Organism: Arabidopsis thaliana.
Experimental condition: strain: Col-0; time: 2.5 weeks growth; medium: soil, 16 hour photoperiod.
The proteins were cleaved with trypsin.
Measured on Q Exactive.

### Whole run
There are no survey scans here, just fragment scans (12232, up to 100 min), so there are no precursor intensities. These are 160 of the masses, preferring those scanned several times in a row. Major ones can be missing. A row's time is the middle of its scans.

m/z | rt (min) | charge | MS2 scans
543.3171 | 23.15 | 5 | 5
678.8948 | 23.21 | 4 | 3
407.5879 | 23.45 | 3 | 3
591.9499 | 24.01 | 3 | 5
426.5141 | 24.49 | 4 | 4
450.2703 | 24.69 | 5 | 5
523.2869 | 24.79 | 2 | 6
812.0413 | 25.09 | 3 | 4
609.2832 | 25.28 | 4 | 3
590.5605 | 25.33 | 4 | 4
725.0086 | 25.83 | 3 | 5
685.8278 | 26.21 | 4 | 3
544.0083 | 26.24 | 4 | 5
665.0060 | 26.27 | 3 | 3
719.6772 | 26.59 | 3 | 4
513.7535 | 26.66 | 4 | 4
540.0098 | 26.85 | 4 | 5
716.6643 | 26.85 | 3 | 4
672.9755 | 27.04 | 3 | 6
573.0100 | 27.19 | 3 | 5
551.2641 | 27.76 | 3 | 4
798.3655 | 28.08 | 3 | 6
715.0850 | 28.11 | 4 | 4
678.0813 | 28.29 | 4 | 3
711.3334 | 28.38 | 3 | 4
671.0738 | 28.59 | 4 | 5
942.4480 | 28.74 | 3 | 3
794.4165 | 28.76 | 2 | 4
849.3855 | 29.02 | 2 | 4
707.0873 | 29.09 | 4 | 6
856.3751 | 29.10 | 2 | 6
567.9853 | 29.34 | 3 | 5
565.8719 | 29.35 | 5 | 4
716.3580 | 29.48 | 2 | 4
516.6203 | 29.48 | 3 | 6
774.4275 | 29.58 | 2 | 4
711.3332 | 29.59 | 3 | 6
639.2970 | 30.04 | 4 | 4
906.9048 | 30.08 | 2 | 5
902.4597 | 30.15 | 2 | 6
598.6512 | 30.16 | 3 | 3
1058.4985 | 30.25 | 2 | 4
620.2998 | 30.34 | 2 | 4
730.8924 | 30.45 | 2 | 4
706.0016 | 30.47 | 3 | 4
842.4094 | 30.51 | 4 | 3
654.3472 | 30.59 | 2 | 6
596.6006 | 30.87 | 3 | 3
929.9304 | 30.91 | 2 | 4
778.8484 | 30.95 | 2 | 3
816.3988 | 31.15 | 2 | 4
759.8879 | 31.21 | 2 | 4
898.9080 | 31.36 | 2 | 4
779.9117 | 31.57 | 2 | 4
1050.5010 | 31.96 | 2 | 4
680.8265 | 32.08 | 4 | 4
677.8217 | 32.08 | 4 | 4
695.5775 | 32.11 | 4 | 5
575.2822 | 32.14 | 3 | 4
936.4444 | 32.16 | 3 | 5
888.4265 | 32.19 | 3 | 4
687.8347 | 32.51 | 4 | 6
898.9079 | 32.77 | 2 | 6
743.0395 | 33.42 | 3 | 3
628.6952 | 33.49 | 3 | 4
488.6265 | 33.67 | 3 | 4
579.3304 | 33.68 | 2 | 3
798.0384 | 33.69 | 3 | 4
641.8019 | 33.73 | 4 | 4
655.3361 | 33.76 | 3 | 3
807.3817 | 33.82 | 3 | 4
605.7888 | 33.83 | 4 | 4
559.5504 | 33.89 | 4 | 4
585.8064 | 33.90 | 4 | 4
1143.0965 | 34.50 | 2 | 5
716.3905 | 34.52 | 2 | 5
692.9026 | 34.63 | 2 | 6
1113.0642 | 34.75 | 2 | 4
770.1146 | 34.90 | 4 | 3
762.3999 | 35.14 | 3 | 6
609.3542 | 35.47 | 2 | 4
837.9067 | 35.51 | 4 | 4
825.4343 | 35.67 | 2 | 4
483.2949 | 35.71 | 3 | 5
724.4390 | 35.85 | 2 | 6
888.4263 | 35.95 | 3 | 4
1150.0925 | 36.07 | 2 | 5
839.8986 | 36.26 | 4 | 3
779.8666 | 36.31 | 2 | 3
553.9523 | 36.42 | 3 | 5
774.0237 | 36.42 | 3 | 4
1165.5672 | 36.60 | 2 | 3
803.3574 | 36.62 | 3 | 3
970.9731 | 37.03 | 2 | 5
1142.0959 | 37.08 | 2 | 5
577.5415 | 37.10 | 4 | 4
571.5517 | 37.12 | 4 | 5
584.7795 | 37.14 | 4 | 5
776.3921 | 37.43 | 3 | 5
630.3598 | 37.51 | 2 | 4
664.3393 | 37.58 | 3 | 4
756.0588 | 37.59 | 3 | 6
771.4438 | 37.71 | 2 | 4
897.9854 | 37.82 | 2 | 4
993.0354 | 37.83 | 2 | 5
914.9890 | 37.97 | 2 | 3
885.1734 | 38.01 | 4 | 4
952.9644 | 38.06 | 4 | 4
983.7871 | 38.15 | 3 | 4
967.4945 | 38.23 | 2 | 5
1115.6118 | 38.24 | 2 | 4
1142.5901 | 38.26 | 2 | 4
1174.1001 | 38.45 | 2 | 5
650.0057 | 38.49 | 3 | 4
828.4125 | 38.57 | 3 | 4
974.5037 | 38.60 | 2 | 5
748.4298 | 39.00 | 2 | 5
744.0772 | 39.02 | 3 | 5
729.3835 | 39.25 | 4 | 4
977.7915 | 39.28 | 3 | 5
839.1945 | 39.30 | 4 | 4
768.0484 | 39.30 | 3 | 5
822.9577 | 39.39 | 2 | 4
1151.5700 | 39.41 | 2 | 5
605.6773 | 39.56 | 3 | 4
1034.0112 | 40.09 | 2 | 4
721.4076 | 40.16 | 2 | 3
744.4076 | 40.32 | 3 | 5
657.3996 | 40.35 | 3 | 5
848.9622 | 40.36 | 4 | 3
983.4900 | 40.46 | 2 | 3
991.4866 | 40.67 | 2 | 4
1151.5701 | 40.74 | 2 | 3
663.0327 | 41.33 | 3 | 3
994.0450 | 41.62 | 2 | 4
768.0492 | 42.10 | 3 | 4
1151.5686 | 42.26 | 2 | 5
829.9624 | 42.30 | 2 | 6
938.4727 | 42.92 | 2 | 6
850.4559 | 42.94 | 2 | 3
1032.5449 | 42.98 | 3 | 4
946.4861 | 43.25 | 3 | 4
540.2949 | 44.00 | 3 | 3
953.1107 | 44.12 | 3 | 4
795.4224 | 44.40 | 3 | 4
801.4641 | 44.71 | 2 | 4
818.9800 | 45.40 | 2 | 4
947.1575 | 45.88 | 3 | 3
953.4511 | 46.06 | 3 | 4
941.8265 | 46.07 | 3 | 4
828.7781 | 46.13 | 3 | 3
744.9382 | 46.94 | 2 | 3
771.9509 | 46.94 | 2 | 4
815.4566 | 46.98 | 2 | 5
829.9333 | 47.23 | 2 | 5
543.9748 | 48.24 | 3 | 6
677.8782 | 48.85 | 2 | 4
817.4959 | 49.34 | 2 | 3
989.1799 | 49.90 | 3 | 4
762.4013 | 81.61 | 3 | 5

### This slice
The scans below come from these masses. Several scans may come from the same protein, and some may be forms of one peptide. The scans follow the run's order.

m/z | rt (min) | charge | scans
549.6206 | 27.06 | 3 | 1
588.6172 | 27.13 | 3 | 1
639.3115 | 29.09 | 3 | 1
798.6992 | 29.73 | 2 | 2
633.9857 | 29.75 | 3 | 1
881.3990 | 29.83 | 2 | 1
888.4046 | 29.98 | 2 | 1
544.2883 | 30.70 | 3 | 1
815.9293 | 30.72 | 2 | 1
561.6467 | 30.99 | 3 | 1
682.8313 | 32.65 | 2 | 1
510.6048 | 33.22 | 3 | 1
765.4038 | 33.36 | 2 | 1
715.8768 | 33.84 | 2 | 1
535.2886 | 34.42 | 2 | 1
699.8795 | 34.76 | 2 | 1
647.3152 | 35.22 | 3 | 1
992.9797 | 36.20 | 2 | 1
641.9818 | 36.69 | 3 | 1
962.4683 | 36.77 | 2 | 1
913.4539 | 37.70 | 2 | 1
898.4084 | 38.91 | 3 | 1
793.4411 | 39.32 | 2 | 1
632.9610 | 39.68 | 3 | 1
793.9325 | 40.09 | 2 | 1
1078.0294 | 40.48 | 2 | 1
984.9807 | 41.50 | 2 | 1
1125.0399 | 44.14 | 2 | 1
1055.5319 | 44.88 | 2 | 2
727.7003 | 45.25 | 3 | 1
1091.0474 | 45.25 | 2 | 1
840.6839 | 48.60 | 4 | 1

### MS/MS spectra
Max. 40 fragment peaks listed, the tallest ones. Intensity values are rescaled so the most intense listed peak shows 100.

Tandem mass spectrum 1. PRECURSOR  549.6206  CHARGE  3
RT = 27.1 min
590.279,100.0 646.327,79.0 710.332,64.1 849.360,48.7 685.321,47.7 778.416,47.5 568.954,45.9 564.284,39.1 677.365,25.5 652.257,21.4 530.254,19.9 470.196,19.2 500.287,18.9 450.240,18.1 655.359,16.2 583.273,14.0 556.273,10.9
Ions assigned:
y4 450.24
y5 +N 564.28
y6 +L 677.37
y7 +T 778.42
b5 556.27
b6 +E 685.32
y5-CH4SO 500.29
int PENEL 583.27
Best candidate: SKPENELATLNGVM(+15.99)K (0.90)
Source protein: 3-hydroxyisobutyryl-CoA hydrolase-like protein 3, mitochondrial (At4g13360, Q9T0K7)

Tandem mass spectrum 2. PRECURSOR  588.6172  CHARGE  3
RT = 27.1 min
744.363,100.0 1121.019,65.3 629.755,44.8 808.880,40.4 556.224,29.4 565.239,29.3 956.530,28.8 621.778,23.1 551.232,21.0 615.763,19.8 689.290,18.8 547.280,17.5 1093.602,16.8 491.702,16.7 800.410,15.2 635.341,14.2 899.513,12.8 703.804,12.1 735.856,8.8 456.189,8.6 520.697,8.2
Ions assigned:
y8 899.51
y9 +G 956.53
y10 +H 1093.60
y13(2+) +GC(+71.04)Y 744.36
y14(2+) +E 808.88
b11(2+) 629.76
y13-NH3(2+) 735.86
Best candidate: FEGC(+71.04)YHGHANAFLVK (0.40) / another sequence or form (0.60)
Source protein: Glutamate-1-semialdehyde 2,1-aminomutase 1, chloroplastic (GSA1, P42799), if the peptide is right

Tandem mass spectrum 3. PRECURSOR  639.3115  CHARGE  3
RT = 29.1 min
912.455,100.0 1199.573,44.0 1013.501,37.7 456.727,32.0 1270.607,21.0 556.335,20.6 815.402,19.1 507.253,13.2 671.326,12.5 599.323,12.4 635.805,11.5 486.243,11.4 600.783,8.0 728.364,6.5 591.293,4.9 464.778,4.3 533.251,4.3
Ions assigned:
y4 486.24
y5 +L 599.32
y6 +E 728.36
y7 +S 815.40
y8 +P 912.46
y8(2+) 456.73
y9 +T 1013.50
y9(2+) 507.25
y11 +GE 1199.57
y12 +A 1270.61
y12(2+) 635.81
y13(2+) +A 671.33
Best candidate: IAFNEAAGETPSELSHSR (0.99)
Source protein: Glycerol-3-phosphate acyltransferase, chloroplastic (ATS1, Q43307)

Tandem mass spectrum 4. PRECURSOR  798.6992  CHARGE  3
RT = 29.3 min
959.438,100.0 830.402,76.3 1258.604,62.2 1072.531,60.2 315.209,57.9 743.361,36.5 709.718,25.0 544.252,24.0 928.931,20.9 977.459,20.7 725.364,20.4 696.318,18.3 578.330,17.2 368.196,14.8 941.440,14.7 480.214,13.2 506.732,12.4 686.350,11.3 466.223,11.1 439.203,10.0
Ions assigned: none made
Best candidate: no peptide assigned

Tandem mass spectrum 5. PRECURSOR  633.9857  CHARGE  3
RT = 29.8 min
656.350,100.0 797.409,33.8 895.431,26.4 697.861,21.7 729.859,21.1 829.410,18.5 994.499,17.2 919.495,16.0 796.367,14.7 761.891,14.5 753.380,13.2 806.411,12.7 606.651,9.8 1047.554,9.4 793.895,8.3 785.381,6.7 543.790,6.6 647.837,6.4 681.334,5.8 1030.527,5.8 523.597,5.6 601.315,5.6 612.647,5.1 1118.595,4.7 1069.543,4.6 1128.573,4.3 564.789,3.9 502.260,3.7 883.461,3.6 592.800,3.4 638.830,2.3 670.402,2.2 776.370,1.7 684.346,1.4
Ions assigned:
y5 670.40
y8(2+) +WTE 543.79
y10(2+) +PQ 656.35
y11(2+) +M(+15.99) 729.86
y12(2+) +Q 793.90
y13(2+) +A 829.41
y7-NH3 883.46
y8-NH3 1069.54
y10-NH3(2+) 647.84
y11-CH4SO(2+) 697.86
y12-CH4SO(2+) 761.89
y12-NH3(2+) 785.38
y13-CH4SO(2+) 797.41
b7-H2O 796.37
Best candidate: ELAQM(+15.99)PQWTEERPLR (0.90)
Source protein: ATP phosphoribosyltransferase 2, chloroplastic (HISN1B, Q8GSJ1)

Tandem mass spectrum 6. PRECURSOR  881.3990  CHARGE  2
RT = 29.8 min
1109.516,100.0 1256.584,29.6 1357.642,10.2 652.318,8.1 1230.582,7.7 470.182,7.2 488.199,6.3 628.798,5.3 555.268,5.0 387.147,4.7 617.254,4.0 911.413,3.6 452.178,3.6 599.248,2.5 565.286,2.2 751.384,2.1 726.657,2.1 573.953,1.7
Ions assigned:
y5 565.29
y6 +S 652.32
y7 +V 751.38
y8 +C(+57.02) 911.41
y10 +PT 1109.52
y10(2+) 555.27
y11 +F 1256.58
y11(2+) 628.80
y12 +T 1357.64
b4-H2O 387.15
b5-H2O 488.20
Best candidate: DSTTTFPTC(+57.02)VSSETTK (0.90)
Source protein: PfkB-like carbohydrate kinase family protein (At4g28706, F4JM15)

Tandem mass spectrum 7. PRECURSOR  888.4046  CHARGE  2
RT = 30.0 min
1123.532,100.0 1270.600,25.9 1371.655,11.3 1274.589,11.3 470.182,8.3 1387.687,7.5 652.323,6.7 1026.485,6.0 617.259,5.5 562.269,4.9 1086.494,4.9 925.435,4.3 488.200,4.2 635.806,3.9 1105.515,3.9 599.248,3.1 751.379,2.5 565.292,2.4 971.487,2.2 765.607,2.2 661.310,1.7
Against scan 6, this peptide measures about 14.01 Da heavier. Shared peaks include scan 6's y5, y6 and y7. Moved by the same mass, divided by the ion's charge: scan 6's y8 to 925.44, y10 to 1123.53, y10(2+) to 562.27, y11 to 1270.60, y11(2+) to 635.81.
Ions assigned:
y5 565.29
y6 +S 652.32
y7 +V 751.38
y8 +C(+71.04) 925.44
y9 +T 1026.49
y10 +P 1123.53
y10(2+) 562.27
y11 +F 1270.60
y11(2+) 635.81
y12 +T 1371.66
y10-H2O 1105.52
b5-H2O 488.20
Best candidate: DSTTTFPTC(+71.04)VSSETTK (0.90)
Source protein: PfkB-like carbohydrate kinase family protein (At4g28706, F4JM15)

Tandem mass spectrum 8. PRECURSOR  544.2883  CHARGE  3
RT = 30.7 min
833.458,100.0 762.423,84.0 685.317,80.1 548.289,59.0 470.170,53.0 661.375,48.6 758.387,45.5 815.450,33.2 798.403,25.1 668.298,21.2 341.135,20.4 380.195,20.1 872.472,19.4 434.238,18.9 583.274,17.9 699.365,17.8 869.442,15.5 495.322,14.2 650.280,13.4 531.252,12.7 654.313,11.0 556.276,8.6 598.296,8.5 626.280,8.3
Relative to scan 1, the neutral mass is about 16.00 Da lighter. The peaks in common include scan 1's b5 and b6. Moved by the same mass: that scan's y5 to 548.29, y6 to 661.38, y7 to 762.42.
Ions assigned:
y5 548.29
y6 +L 661.38
y7 +T 762.42
y8 +A 833.46
b5 556.28
b6 +E 685.32
b7 +L 798.40
b8 +A 869.44
y8-H2O 815.45
y13-H2O(2+) 699.37
b6-NH3 668.30
int PENEL 583.27
int PENELA 654.31
Best candidate: SKPENELATLNGVMK (0.99)
Source protein: 3-hydroxyisobutyryl-CoA hydrolase-like protein 3, mitochondrial (At4g13360, Q9T0K7)

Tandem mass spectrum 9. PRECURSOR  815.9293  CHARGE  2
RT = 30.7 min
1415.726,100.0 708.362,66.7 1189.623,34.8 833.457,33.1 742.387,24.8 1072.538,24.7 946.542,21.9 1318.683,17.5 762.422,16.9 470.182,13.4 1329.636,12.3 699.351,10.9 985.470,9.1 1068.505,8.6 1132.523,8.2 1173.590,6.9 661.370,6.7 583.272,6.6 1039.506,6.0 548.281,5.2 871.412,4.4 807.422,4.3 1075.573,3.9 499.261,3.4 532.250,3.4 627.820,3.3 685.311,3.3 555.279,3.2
The same neutral mass as scan 8, at another charge and at about the same time. The peaks in common include that scan's b6, y5, y6, y7 and y8.
Ions assigned:
y5 548.28
y6 +L 661.37
y7 +T 762.42
y8 +A 833.46
y9 +L 946.54
y10 +E 1075.57
y11 +N 1189.62
y12 +E 1318.68
y13 +P 1415.73
y13(2+) 708.36
b6 685.31
b12(2+) 627.82
y13-H2O(2+) 699.35
prec-NH3(2+) 807.42
int PENEL 583.27
Best candidate: SKPENELATLNGVMK (0.99)
Source protein: 3-hydroxyisobutyryl-CoA hydrolase-like protein 3, mitochondrial (At4g13360, Q9T0K7)

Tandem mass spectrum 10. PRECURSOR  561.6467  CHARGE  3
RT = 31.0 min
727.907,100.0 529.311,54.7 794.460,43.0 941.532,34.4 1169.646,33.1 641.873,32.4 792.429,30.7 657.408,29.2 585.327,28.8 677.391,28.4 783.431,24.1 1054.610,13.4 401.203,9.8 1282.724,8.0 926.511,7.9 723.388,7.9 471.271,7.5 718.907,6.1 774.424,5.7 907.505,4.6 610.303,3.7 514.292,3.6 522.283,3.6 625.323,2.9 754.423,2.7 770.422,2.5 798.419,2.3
Ions assigned:
y5 529.31
y6 +K 657.41
y7 +H 794.46
y8 +F 941.53
y8(2+) 471.27
y9 +L 1054.61
y10 +D 1169.65
y10(2+) 585.33
y11 +I 1282.72
y11(2+) 641.87
y12(2+) +A 677.39
y13(2+) +T 727.91
y14(2+) +E 792.43
b4 401.20
b5 +I 514.29
y13-H2O(2+) 718.91
y14-H2O(2+) 783.43
Best candidate: VETAIDLFHKPSGIR (0.99)
Source protein: Peptide chain release factor APG3, chloroplastic (APG3, Q8RX79)

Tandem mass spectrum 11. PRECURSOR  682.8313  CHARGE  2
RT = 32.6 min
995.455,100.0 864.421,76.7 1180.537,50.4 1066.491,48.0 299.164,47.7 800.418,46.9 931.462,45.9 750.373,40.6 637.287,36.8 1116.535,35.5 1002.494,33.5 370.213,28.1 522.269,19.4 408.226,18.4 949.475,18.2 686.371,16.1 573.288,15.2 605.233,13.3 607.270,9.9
Ions assigned:
y4 522.27
y5 +D 637.29
y6 +L 750.37
y7 +N 864.42
y8 +M 995.46
y9 +A 1066.49
y10 +N 1180.54
b4 370.21
y5-CH4SO 573.29
y6-CH4SO 686.37
y7-CH4SO 800.42
y8-CH4SO 931.46
y9-CH4SO 1002.49
y10-CH4SO 1116.54
Best candidate: ALNAMNLDM(+15.99)DIK (0.99)
Source protein: 3-hydroxyisobutyryl-CoA hydrolase-like protein 3, mitochondrial (At4g13360, Q9T0K7)

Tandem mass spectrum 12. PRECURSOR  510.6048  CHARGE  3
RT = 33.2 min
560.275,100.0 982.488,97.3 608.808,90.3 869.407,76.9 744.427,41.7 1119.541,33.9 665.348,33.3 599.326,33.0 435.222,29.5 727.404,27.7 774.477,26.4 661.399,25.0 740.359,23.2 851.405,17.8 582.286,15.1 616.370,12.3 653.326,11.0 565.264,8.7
Ions assigned:
y4 435.22
y5 +F 582.29
y6 +A 653.33
y7 +S 740.36
y8 +E 869.41
y9 +I 982.49
y10 +H 1119.54
y10(2+) 560.28
y11(2+) +P 608.81
y12(2+) +L 665.35
b6 661.40
y5-NH3 565.26
y8-H2O 851.41
Best candidate: SLLPHIESAFSSNK (0.99)
Source protein: 3-hydroxyisobutyryl-CoA hydrolase-like protein 3, mitochondrial (At4g13360, Q9T0K7)

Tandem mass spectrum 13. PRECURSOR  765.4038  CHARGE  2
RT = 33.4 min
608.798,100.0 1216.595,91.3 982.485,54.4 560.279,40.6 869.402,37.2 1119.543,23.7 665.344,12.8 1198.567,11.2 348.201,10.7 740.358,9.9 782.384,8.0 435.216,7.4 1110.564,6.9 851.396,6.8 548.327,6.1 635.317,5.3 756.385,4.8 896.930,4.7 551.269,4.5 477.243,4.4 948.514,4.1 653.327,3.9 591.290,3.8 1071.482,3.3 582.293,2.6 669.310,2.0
The same neutral mass as scan 12, at another charge and at about the same time. Recurring here: scan 12's y6, y7, y8, y9, y10, y10(2+), y11(2+) and y12(2+).
Ions assigned:
y4 435.22
y5 +F 582.29
y6 +A 653.33
y7 +S 740.36
y8 +E 869.40
y9 +I 982.49
y10 +H 1119.54
y10(2+) 560.28
y11 +P 1216.60
y11(2+) 608.80
y12(2+) +L 665.34
b5 548.33
b9 948.51
y8-H2O 851.40
y10-H2O(2+) 551.27
int LPH 348.20
int PHIE 477.24
int PHIESA 635.32
Best candidate: SLLPHIESAFSSNK (0.99)
Source protein: 3-hydroxyisobutyryl-CoA hydrolase-like protein 3, mitochondrial (At4g13360, Q9T0K7)

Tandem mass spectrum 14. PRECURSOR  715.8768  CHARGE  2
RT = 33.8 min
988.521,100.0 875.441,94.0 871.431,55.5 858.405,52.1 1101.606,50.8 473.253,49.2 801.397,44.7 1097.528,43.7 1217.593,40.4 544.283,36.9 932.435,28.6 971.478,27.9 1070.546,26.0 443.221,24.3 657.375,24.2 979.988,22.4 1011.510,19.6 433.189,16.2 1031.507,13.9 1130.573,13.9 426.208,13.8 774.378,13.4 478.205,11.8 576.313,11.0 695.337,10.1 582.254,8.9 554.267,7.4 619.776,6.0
Ions assigned:
y5 473.25
y6 +A 544.28
y7 +I 657.38
y8 +W(+31.99) 875.44
y9 +I 988.52
y10 +L 1101.61
b5 443.22
b7 +IW(+31.99) 774.38
y8-NH3 858.41
y9-NH3 971.48
Best candidate: SGGQLIW(+31.99)IAPSGGR (0.40) / another sequence or form (0.60)
Source protein: Glycerol-3-phosphate acyltransferase, chloroplastic (ATS1, Q43307), if the peptide is right

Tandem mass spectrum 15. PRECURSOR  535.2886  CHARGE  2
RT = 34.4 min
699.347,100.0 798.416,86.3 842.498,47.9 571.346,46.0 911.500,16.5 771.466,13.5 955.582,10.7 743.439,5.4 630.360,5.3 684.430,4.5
Ions assigned:
y5 699.35
y6 +V 798.42
y7 +I 911.50
Best candidate: ASIVYFDVR (0.90)
Source protein: PfkB-like carbohydrate kinase family protein (At4g28706, F4JM15)

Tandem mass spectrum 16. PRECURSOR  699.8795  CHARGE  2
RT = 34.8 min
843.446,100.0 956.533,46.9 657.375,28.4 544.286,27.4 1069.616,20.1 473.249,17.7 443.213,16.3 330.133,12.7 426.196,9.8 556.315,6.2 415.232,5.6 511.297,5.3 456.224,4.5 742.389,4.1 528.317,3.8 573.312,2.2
Ions assigned:
y5 473.25
y6 +A 544.29
y7 +I 657.38
y8 +W 843.45
y9 +I 956.53
y10 +L 1069.62
b6 556.32
b7 +W 742.39
y5-NH3 456.22
b5-NH3 426.20
a6 528.32
Best candidate: SGGQLIWIAPSGGR (0.90)
Source protein: Glycerol-3-phosphate acyltransferase, chloroplastic (ATS1, Q43307)

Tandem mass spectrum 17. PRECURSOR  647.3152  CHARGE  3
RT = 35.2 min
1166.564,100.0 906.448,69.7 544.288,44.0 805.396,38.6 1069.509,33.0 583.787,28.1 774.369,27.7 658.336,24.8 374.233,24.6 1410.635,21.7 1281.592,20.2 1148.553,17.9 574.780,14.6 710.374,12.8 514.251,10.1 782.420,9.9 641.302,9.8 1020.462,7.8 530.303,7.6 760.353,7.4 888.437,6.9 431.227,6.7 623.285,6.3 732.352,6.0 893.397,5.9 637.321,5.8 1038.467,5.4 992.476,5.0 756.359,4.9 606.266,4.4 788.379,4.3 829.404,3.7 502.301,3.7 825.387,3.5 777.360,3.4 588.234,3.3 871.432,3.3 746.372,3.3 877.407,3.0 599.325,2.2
Ions assigned:
y4 544.29
y5 +N 658.34
y6 +F 805.40
y7 +T 906.45
y8 +Y 1069.51
y9 +P 1166.56
y9(2+) 583.79
y10 +D 1281.59
y10(2+) 641.30
y11 +E 1410.64
b4 431.23
b5 +V 530.30
b7 +ED 774.37
b8 +P 871.43
y6-NH3 788.38
y7-H2O 888.44
y9-H2O 1148.55
y9-H2O(2+) 574.78
b7-CH4SO 710.37
b7-H2O 756.36
a7 746.37
int PYTFN 623.29
Best candidate: M(+15.99)LLGVEDPYTFNPYHK (0.99)
Source protein: Glycerol-3-phosphate acyltransferase, chloroplastic (ATS1, Q43307)

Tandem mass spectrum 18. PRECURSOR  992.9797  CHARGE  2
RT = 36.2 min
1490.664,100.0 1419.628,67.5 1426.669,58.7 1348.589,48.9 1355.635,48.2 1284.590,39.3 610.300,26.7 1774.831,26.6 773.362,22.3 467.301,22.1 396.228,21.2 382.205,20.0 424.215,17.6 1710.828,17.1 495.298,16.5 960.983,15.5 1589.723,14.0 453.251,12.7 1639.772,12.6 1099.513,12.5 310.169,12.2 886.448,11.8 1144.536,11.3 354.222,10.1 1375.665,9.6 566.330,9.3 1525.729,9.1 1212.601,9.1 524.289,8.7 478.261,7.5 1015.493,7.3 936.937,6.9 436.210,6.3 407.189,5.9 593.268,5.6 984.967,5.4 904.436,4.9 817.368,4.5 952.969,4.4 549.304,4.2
Ions assigned:
y3 +NYK 424.22
y4 +W 610.30
y5 +Y 773.36
y6 +L 886.45
y7 +E 1015.49
y8 +E 1144.54
y10 +GM(+15.99) 1348.59
y11 +A 1419.63
y12 +A 1490.66
y13 +V 1589.72
y15 +AN 1774.83
b4 396.23
b5 +V 495.30
b6 +A 566.33
b11 1099.51
b12 +L 1212.60
b13 +Y 1375.67
y3-NH3 407.19
y4-NH3 593.27
y10-CH4SO 1284.59
y11-CH4SO 1355.64
y12-CH4SO 1426.67
y13-CH4SO 1525.73
y14-CH4SO 1639.77
y15-CH4SO 1710.83
b5-NH3 478.26
b6-NH3 549.30
a5 467.30
prec-CH4SO(2+) 960.98
Best candidate: LPANVAAGM(+15.99)EELYWNYK (0.99)
Source protein: Glycerol-3-phosphate acyltransferase, chloroplastic (ATS1, Q43307)

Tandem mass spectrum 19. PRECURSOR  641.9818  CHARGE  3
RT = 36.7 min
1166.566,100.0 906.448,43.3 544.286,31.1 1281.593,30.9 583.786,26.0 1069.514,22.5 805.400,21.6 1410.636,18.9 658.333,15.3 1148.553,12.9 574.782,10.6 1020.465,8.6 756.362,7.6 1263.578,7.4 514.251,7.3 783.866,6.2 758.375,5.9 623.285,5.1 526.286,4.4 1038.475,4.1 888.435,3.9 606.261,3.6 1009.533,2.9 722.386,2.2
Relative to scan 17, this peptide measures about 16.00 Da lighter. Shared peaks include scan 17's y5, y6, y7, y8, y9, y9(2+), y10 and y11. Shifted by that mass: scan 17's b7 to 758.38.
Ions assigned:
y4 544.29
y5 +N 658.33
y6 +F 805.40
y7 +T 906.45
y8 +Y 1069.51
y9 +P 1166.57
y9(2+) 583.79
y10 +D 1281.59
y11 +E 1410.64
y13(2+) +GV 783.87
b7 758.38
y7-H2O 888.44
y9-H2O 1148.55
y9-H2O(2+) 574.78
y10-H2O 1263.58
int PYTFN 623.29
Best candidate: MLLGVEDPYTFNPYHK (0.99)
Source protein: Glycerol-3-phosphate acyltransferase, chloroplastic (ATS1, Q43307)

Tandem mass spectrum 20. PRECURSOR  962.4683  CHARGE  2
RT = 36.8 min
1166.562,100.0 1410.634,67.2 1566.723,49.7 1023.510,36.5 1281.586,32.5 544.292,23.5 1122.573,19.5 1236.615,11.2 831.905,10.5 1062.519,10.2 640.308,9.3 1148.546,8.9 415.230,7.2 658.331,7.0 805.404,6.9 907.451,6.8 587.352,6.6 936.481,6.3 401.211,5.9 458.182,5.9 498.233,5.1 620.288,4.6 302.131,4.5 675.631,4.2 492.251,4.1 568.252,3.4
Same neutral mass as scan 19, at another charge and at about the same time. The peaks in common include scan 19's y4, y5, y6, y9, y10 and y11.
Ions assigned:
y4 544.29
y5 +N 658.33
y6 +F 805.40
y9 +PYT 1166.56
y10 +D 1281.59
y11 +E 1410.63
y13 +GV 1566.72
y9-H2O 1148.55
y14-NH3(2+) 831.91
Best candidate: MLLGVEDPYTFNPYHK (0.99)
Source protein: Glycerol-3-phosphate acyltransferase, chloroplastic (ATS1, Q43307)

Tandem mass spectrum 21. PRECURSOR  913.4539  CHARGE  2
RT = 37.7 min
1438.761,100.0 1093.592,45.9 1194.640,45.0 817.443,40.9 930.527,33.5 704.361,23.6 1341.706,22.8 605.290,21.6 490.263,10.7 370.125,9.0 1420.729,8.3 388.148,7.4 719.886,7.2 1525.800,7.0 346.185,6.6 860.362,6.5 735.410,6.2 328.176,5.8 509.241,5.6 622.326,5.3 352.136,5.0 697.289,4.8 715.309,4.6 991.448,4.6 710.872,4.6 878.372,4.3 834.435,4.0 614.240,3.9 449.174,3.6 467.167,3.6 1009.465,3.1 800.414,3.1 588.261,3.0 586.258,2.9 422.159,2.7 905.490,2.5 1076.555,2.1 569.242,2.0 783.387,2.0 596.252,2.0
Ions assigned:
y4 490.26
y5 +D 605.29
y6 +V 704.36
y7 +L 817.44
y8 +I 930.53
y9 +Y 1093.59
y10 +T 1194.64
y11 +F 1341.71
y12 +P 1438.76
y12(2+) 719.89
y13 +S 1525.80
b4 388.15
b9 1009.47
y5-NH3 588.26
y7-NH3 800.41
y9-NH3 1076.56
b7-H2O 715.31
b8-H2O 878.37
b9-H2O 991.45
int PFTY 509.24
int PFTYI 622.33
int PFTYIL 735.41
Best candidate: EGNSPFTYILVDNQTK (0.99)
Source protein: PfkB-like carbohydrate kinase family protein (At4g28706, F4JM15)

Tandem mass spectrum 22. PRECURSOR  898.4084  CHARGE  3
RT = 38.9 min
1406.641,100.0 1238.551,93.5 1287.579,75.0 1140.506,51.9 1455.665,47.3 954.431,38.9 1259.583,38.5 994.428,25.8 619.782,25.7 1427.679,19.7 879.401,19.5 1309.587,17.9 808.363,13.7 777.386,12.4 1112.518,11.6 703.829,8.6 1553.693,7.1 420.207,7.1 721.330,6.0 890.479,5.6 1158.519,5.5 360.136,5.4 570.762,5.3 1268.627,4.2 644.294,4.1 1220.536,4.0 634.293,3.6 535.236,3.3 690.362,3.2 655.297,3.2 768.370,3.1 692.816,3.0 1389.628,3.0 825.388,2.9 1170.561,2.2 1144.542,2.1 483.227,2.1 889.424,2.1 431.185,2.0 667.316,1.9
Ions assigned:
y3 +NMR 420.21
y4 +D 535.24
y5 +V 634.29
y6 +S 721.33
y7 +S 808.36
y8 +A 879.40
y9 +D 994.43
y11 +PF 1238.55
y11(2+) 619.78
y12 +A 1309.59
y12(2+) 655.30
y13 +P 1406.64
y13(2+) 703.83
y14 +F 1553.69
b4 483.23
b6 +PS 667.32
b7 +T 768.37
b8 +G 825.39
b9 +E 954.43
b10 +W 1140.51
b10(2+) 570.76
b11 +F 1287.58
b11(2+) 644.29
b12(2+) +P 692.82
b13 +A 1455.67
y11-H2O 1220.54
y13-NH3 1389.63
a10 1112.52
a11 1259.58
a13 1427.68
Best candidate: DRPNPSTGEWFPAPFDASSVDNMR (0.99)
Source protein: Glycerol-3-phosphate acyltransferase, chloroplastic (ATS1, Q43307)

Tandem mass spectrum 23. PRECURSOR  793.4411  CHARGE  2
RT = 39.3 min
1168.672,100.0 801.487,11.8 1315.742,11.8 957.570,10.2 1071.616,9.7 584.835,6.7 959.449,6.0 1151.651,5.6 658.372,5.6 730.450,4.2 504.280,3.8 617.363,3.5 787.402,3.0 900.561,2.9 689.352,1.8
Ions assigned:
y4 504.28
y5 +I 617.36
y6 +L 730.45
y7 +A 801.49
y8 +V 900.56
y9 +G 957.57
y10 +N 1071.62
y11 +P 1168.67
y11(2+) 584.84
y12 +F 1315.74
y12(2+) 658.37
y11-NH3 1151.65
Best candidate: GNVFPNGVALITLDR (0.99)
Source protein: 3-hydroxyisobutyryl-CoA hydrolase-like protein 3, mitochondrial (At4g13360, Q9T0K7)

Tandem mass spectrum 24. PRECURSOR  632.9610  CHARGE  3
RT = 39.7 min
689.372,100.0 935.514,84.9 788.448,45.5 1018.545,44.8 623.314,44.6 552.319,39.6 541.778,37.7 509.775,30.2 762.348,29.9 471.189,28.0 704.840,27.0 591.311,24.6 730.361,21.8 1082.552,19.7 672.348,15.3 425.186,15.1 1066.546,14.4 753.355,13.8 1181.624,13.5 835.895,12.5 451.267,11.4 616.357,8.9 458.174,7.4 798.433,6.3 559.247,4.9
Ions assigned:
y3 +YIR 451.27
y4 +T 552.32
y5 +H 689.37
y6 +V 788.45
y7 +F 935.51
y8 +M(+15.99) 1082.55
y8(2+) 541.78
y9(2+) +Y 623.31
y10(2+) +Y 704.84
y11(2+) +D 762.35
y12(2+) +F 835.90
y5-NH3 672.35
y8-CH4SO 1018.55
y9-CH4SO(2+) 591.31
y11-CH4SO(2+) 730.36
y11-H2O(2+) 753.36
b4-H2O 471.19
int YM(+15.99)F 458.17
Best candidate: EPFDYYM(+15.99)FVHTYIR (0.99)
Source protein: Glycerol-3-phosphate acyltransferase, chloroplastic (ATS1, Q43307)

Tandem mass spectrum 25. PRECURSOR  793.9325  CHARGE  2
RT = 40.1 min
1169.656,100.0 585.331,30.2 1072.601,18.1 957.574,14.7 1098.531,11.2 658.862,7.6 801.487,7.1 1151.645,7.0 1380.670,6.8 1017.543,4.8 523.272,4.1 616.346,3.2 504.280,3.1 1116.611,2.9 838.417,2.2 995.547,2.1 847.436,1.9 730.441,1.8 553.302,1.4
Relative to scan 23, this peptide measures about 0.98 Da heavier. Shared peaks include that scan's y4, y6, y7 and y9. Shifted by that mass, divided by the ion's charge: scan 23's y10 to 1072.60, y11 to 1169.66, y11(2+) to 585.33, y12(2+) to 658.86.
Ions assigned:
y4 504.28
y6 +LI 730.44
y7 +A 801.49
y9 +GV 957.57
y10 +N(+0.98) 1072.60
y11 +P 1169.66
y11(2+) 585.33
y12(2+) +F 658.86
y11-H2O 1151.65
int PN(+0.98)GVAL 553.30
Best candidate: GNVFPN(+0.98)GVALITLDR (0.99)
Source protein: 3-hydroxyisobutyryl-CoA hydrolase-like protein 3, mitochondrial (At4g13360, Q9T0K7)

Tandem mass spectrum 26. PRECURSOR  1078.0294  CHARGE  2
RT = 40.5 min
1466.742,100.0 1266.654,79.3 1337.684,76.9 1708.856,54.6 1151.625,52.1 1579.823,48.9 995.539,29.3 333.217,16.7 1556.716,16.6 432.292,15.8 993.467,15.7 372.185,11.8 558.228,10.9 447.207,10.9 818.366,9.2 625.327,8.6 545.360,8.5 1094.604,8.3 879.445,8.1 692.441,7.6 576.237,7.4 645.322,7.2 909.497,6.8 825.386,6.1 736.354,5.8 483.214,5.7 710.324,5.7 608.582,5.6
Ions assigned:
y3 +VSK 333.22
y5 +IV 545.36
y6 +F 692.44
y9 +DTS 995.54
y10 +V 1094.60
y11 +G 1151.63
y12 +D 1266.65
y13 +A 1337.68
y14 +E 1466.74
y15 +L 1579.82
y16 +E 1708.86
b5 576.24
b7 +LE 818.37
y12-NH3(2+) 625.33
b5-H2O 558.23
Best candidate: GM(+15.99)LEELEADGVDTSFIVVSK (0.99)
Source protein: PfkB-like carbohydrate kinase family protein (At4g28706, F4JM15)

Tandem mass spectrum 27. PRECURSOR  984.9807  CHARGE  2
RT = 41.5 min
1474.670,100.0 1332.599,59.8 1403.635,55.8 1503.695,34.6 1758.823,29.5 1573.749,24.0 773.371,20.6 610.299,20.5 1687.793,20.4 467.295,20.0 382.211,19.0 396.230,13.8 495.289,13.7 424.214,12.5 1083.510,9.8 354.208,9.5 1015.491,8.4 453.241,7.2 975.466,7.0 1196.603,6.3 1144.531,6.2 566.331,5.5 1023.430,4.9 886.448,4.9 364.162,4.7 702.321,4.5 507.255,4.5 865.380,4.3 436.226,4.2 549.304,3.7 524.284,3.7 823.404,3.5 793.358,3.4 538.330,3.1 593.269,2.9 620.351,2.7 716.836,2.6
Against scan 18, the neutral mass is about 16.00 Da lighter. Shared peaks include that scan's b4, b5, b6, y4, y5, y6, y7 and y8. Shifted by that mass: that scan's b11 to 1083.51, b12 to 1196.60, y10 to 1332.60, y11 to 1403.64, y12 to 1474.67.
Ions assigned:
y4 610.30
y5 +Y 773.37
y6 +L 886.45
y7 +E 1015.49
y8 +E 1144.53
y10 +GM 1332.60
y11 +A 1403.64
y11(2+) 702.32
y12 +A 1474.67
y13 +V 1573.75
y14 +N 1687.79
y15 +A 1758.82
b4 396.23
b5 +V 495.29
b6 +A 566.33
b11 1083.51
b12 +L 1196.60
y4-NH3 593.27
b6-NH3 549.30
int PANV 382.21
int PANVAA 524.28
Best candidate: LPANVAAGMEELYWNYK (0.99)
Source protein: Glycerol-3-phosphate acyltransferase, chloroplastic (ATS1, Q43307)

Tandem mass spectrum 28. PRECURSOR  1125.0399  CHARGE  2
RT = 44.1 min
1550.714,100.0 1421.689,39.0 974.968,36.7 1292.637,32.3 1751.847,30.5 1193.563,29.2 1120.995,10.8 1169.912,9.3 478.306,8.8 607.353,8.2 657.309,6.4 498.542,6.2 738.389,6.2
Ions assigned:
y4 478.31
y5 +E 607.35
y10 1193.56
y11 +V 1292.64
y12 +E 1421.69
y13 +E 1550.71
y17(2+) 974.97
int PTSIEE 657.31
Best candidate: WNPTSIEEVDENEVEALFK (0.90)
Source protein: 3-hydroxyisobutyryl-CoA hydrolase-like protein 3, mitochondrial (At4g13360, Q9T0K7)

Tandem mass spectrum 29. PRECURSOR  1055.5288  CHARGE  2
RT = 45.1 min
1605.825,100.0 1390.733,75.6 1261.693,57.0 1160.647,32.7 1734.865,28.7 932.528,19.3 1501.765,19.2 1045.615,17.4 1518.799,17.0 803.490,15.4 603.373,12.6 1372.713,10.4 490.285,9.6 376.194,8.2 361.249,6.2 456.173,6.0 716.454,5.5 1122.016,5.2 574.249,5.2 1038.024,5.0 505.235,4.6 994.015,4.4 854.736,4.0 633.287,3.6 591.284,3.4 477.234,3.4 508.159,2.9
Ions assigned:
y3 +TLK 361.25
y4 +E 490.29
y5 +L 603.37
y6 +L 716.45
y7 +S 803.49
y8 +E 932.53
y9 +I 1045.62
y10 +D 1160.65
y11 +T 1261.69
y12 +E 1390.73
y13 +Q 1518.80
y14 +S 1605.83
y15 +E 1734.87
b3 +EVF 376.19
b4 +E 505.24
y12-H2O 1372.71
y13-NH3 1501.77
b5-H2O 574.25
a4 477.23
Best candidate: EVFESQETDIESLLETLK (0.99)
Source protein: PfkB-like carbohydrate kinase family protein (At4g28706, F4JM15)

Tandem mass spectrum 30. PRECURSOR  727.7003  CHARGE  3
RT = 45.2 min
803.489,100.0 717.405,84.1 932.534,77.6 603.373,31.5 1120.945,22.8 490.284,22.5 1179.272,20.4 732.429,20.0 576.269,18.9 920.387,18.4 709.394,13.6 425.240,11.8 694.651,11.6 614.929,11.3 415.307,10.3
Relative to scan 29, the neutral mass is about 71.04 Da heavier. Recurring here: that scan's y4, y5, y7 and y8. Shifted by that mass: scan 29's b4 to 576.27 (b5 here).
Ions assigned:
y4 490.28
y5 +L 603.37
y7 +SL 803.49
y8 +E 932.53
b5 576.27
Best candidate: AEVFESQETDIESLLETLK (0.90)
Source protein: PfkB-like carbohydrate kinase family protein (At4g28706, F4JM15)

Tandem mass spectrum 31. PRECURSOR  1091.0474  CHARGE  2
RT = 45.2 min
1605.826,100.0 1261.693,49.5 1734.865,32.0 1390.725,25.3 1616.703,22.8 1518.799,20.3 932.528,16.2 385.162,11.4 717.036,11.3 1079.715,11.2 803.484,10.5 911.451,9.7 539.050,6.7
Compared with scan 29, the neutral mass is about 71.04 Da heavier. Recurring here: scan 29's y7, y8, y11, y12, y13, y14 and y15.
Ions assigned:
y7 803.48
y8 +E 932.53
y11 +TDI 1261.69
y12 +E 1390.73
y13 +Q 1518.80
y14 +S 1605.83
y15 +E 1734.87
Best candidate: AEVFESQETDIESLLETLK (0.90)
Source protein: PfkB-like carbohydrate kinase family protein (At4g28706, F4JM15)

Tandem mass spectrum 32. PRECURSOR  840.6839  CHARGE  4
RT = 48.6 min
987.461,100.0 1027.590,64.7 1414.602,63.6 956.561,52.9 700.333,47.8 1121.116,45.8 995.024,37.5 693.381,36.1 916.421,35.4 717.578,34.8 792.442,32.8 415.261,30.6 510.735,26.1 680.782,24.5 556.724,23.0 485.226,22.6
Ions assigned:
y7 693.38
y8 +V 792.44
y20(2+) 995.02
b9 916.42
b10 +A 987.46
b10-H2O(2+) 485.23
Best candidate: HVTFSTADGALEAAPAM(+15.99)GIADAILDLVSSGTTLK (0.60) / another sequence or form (0.40)
Source protein: ATP phosphoribosyltransferase 2, chloroplastic (HISN1B, Q8GSJ1), if the peptide is right

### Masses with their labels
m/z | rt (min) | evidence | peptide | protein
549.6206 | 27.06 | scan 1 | SKPENELATLNGVM(+15.99)K | At4g13360
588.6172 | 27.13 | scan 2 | FEGC(+71.04)YHGHANAFLVK (only a guess) | GSA1, if the peptide is right
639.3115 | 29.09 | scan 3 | IAFNEAAGETPSELSHSR | ATS1
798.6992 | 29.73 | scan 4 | unknown | -
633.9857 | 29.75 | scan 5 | ELAQM(+15.99)PQWTEERPLR | HISN1B
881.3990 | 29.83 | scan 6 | DSTTTFPTC(+57.02)VSSETTK | PfkB-like carbohydrate kinase family protein (F4JM15)
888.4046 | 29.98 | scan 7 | DSTTTFPTC(+71.04)VSSETTK | PfkB-like carbohydrate kinase family protein (F4JM15)
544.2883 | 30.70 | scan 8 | SKPENELATLNGVMK | At4g13360
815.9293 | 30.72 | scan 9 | SKPENELATLNGVMK | At4g13360
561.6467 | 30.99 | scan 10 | VETAIDLFHKPSGIR | APG3
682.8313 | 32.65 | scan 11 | ALNAMNLDM(+15.99)DIK | At4g13360
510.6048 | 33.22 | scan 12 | SLLPHIESAFSSNK | At4g13360
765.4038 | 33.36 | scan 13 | SLLPHIESAFSSNK | At4g13360
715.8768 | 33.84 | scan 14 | SGGQLIW(+31.99)IAPSGGR (only a guess) | ATS1, if the peptide is right
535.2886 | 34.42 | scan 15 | ASIVYFDVR | PfkB-like carbohydrate kinase family protein (F4JM15)
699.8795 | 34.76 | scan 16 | SGGQLIWIAPSGGR | ATS1
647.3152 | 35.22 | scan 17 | M(+15.99)LLGVEDPYTFNPYHK | ATS1
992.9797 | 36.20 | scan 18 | LPANVAAGM(+15.99)EELYWNYK | ATS1
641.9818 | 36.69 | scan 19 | MLLGVEDPYTFNPYHK | ATS1
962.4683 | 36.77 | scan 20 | MLLGVEDPYTFNPYHK | ATS1
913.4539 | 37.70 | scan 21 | EGNSPFTYILVDNQTK | PfkB-like carbohydrate kinase family protein (F4JM15)
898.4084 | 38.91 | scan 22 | DRPNPSTGEWFPAPFDASSVDNMR | ATS1
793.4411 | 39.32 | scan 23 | GNVFPNGVALITLDR | At4g13360
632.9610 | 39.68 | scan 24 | EPFDYYM(+15.99)FVHTYIR | ATS1
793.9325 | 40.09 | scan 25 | GNVFPN(+0.98)GVALITLDR | At4g13360
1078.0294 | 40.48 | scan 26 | GM(+15.99)LEELEADGVDTSFIVVSK | PfkB-like carbohydrate kinase family protein (F4JM15)
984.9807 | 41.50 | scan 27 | LPANVAAGMEELYWNYK | ATS1
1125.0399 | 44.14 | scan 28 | WNPTSIEEVDENEVEALFK | At4g13360
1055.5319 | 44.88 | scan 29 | EVFESQETDIESLLETLK | PfkB-like carbohydrate kinase family protein (F4JM15)
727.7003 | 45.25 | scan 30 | AEVFESQETDIESLLETLK | PfkB-like carbohydrate kinase family protein (F4JM15)
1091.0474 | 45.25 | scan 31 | AEVFESQETDIESLLETLK | PfkB-like carbohydrate kinase family protein (F4JM15)
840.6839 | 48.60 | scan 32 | HVTFSTADGALEAAPAM(+15.99)GIADAILDLVSSGTTLK (uncertain) | HISN1B, if the peptide is right

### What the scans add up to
- Scans 1, 8, 9, 11, 12, 13, 23, 25 and 28: 5 peptides of 3-hydroxyisobutyryl-CoA hydrolase-like protein 3, mitochondrial (At4g13360, Q9T0K7). These scans cover residues 52-66, 69-80, 279-292, 346-360 and 392-410 of its 421 residues.
- Scans 3, 16, 17, 18, 19, 20, 22, 24 and 27: 6 peptides of Glycerol-3-phosphate acyltransferase, chloroplastic (ATS1, Q43307). These scans cover residues 79-96, 120-136, 162-177, 181-194 and 312-349 of its 459 residues. Scan 14 may belong here too.
- Scans 6, 7, 15, 21, 26, 29, 30 and 31: 6 peptides of PfkB-like carbohydrate kinase family protein (At4g28706, F4JM15). These scans cover residues 116-151, 181-189, 280-298 and 302-317 of its 440 residues.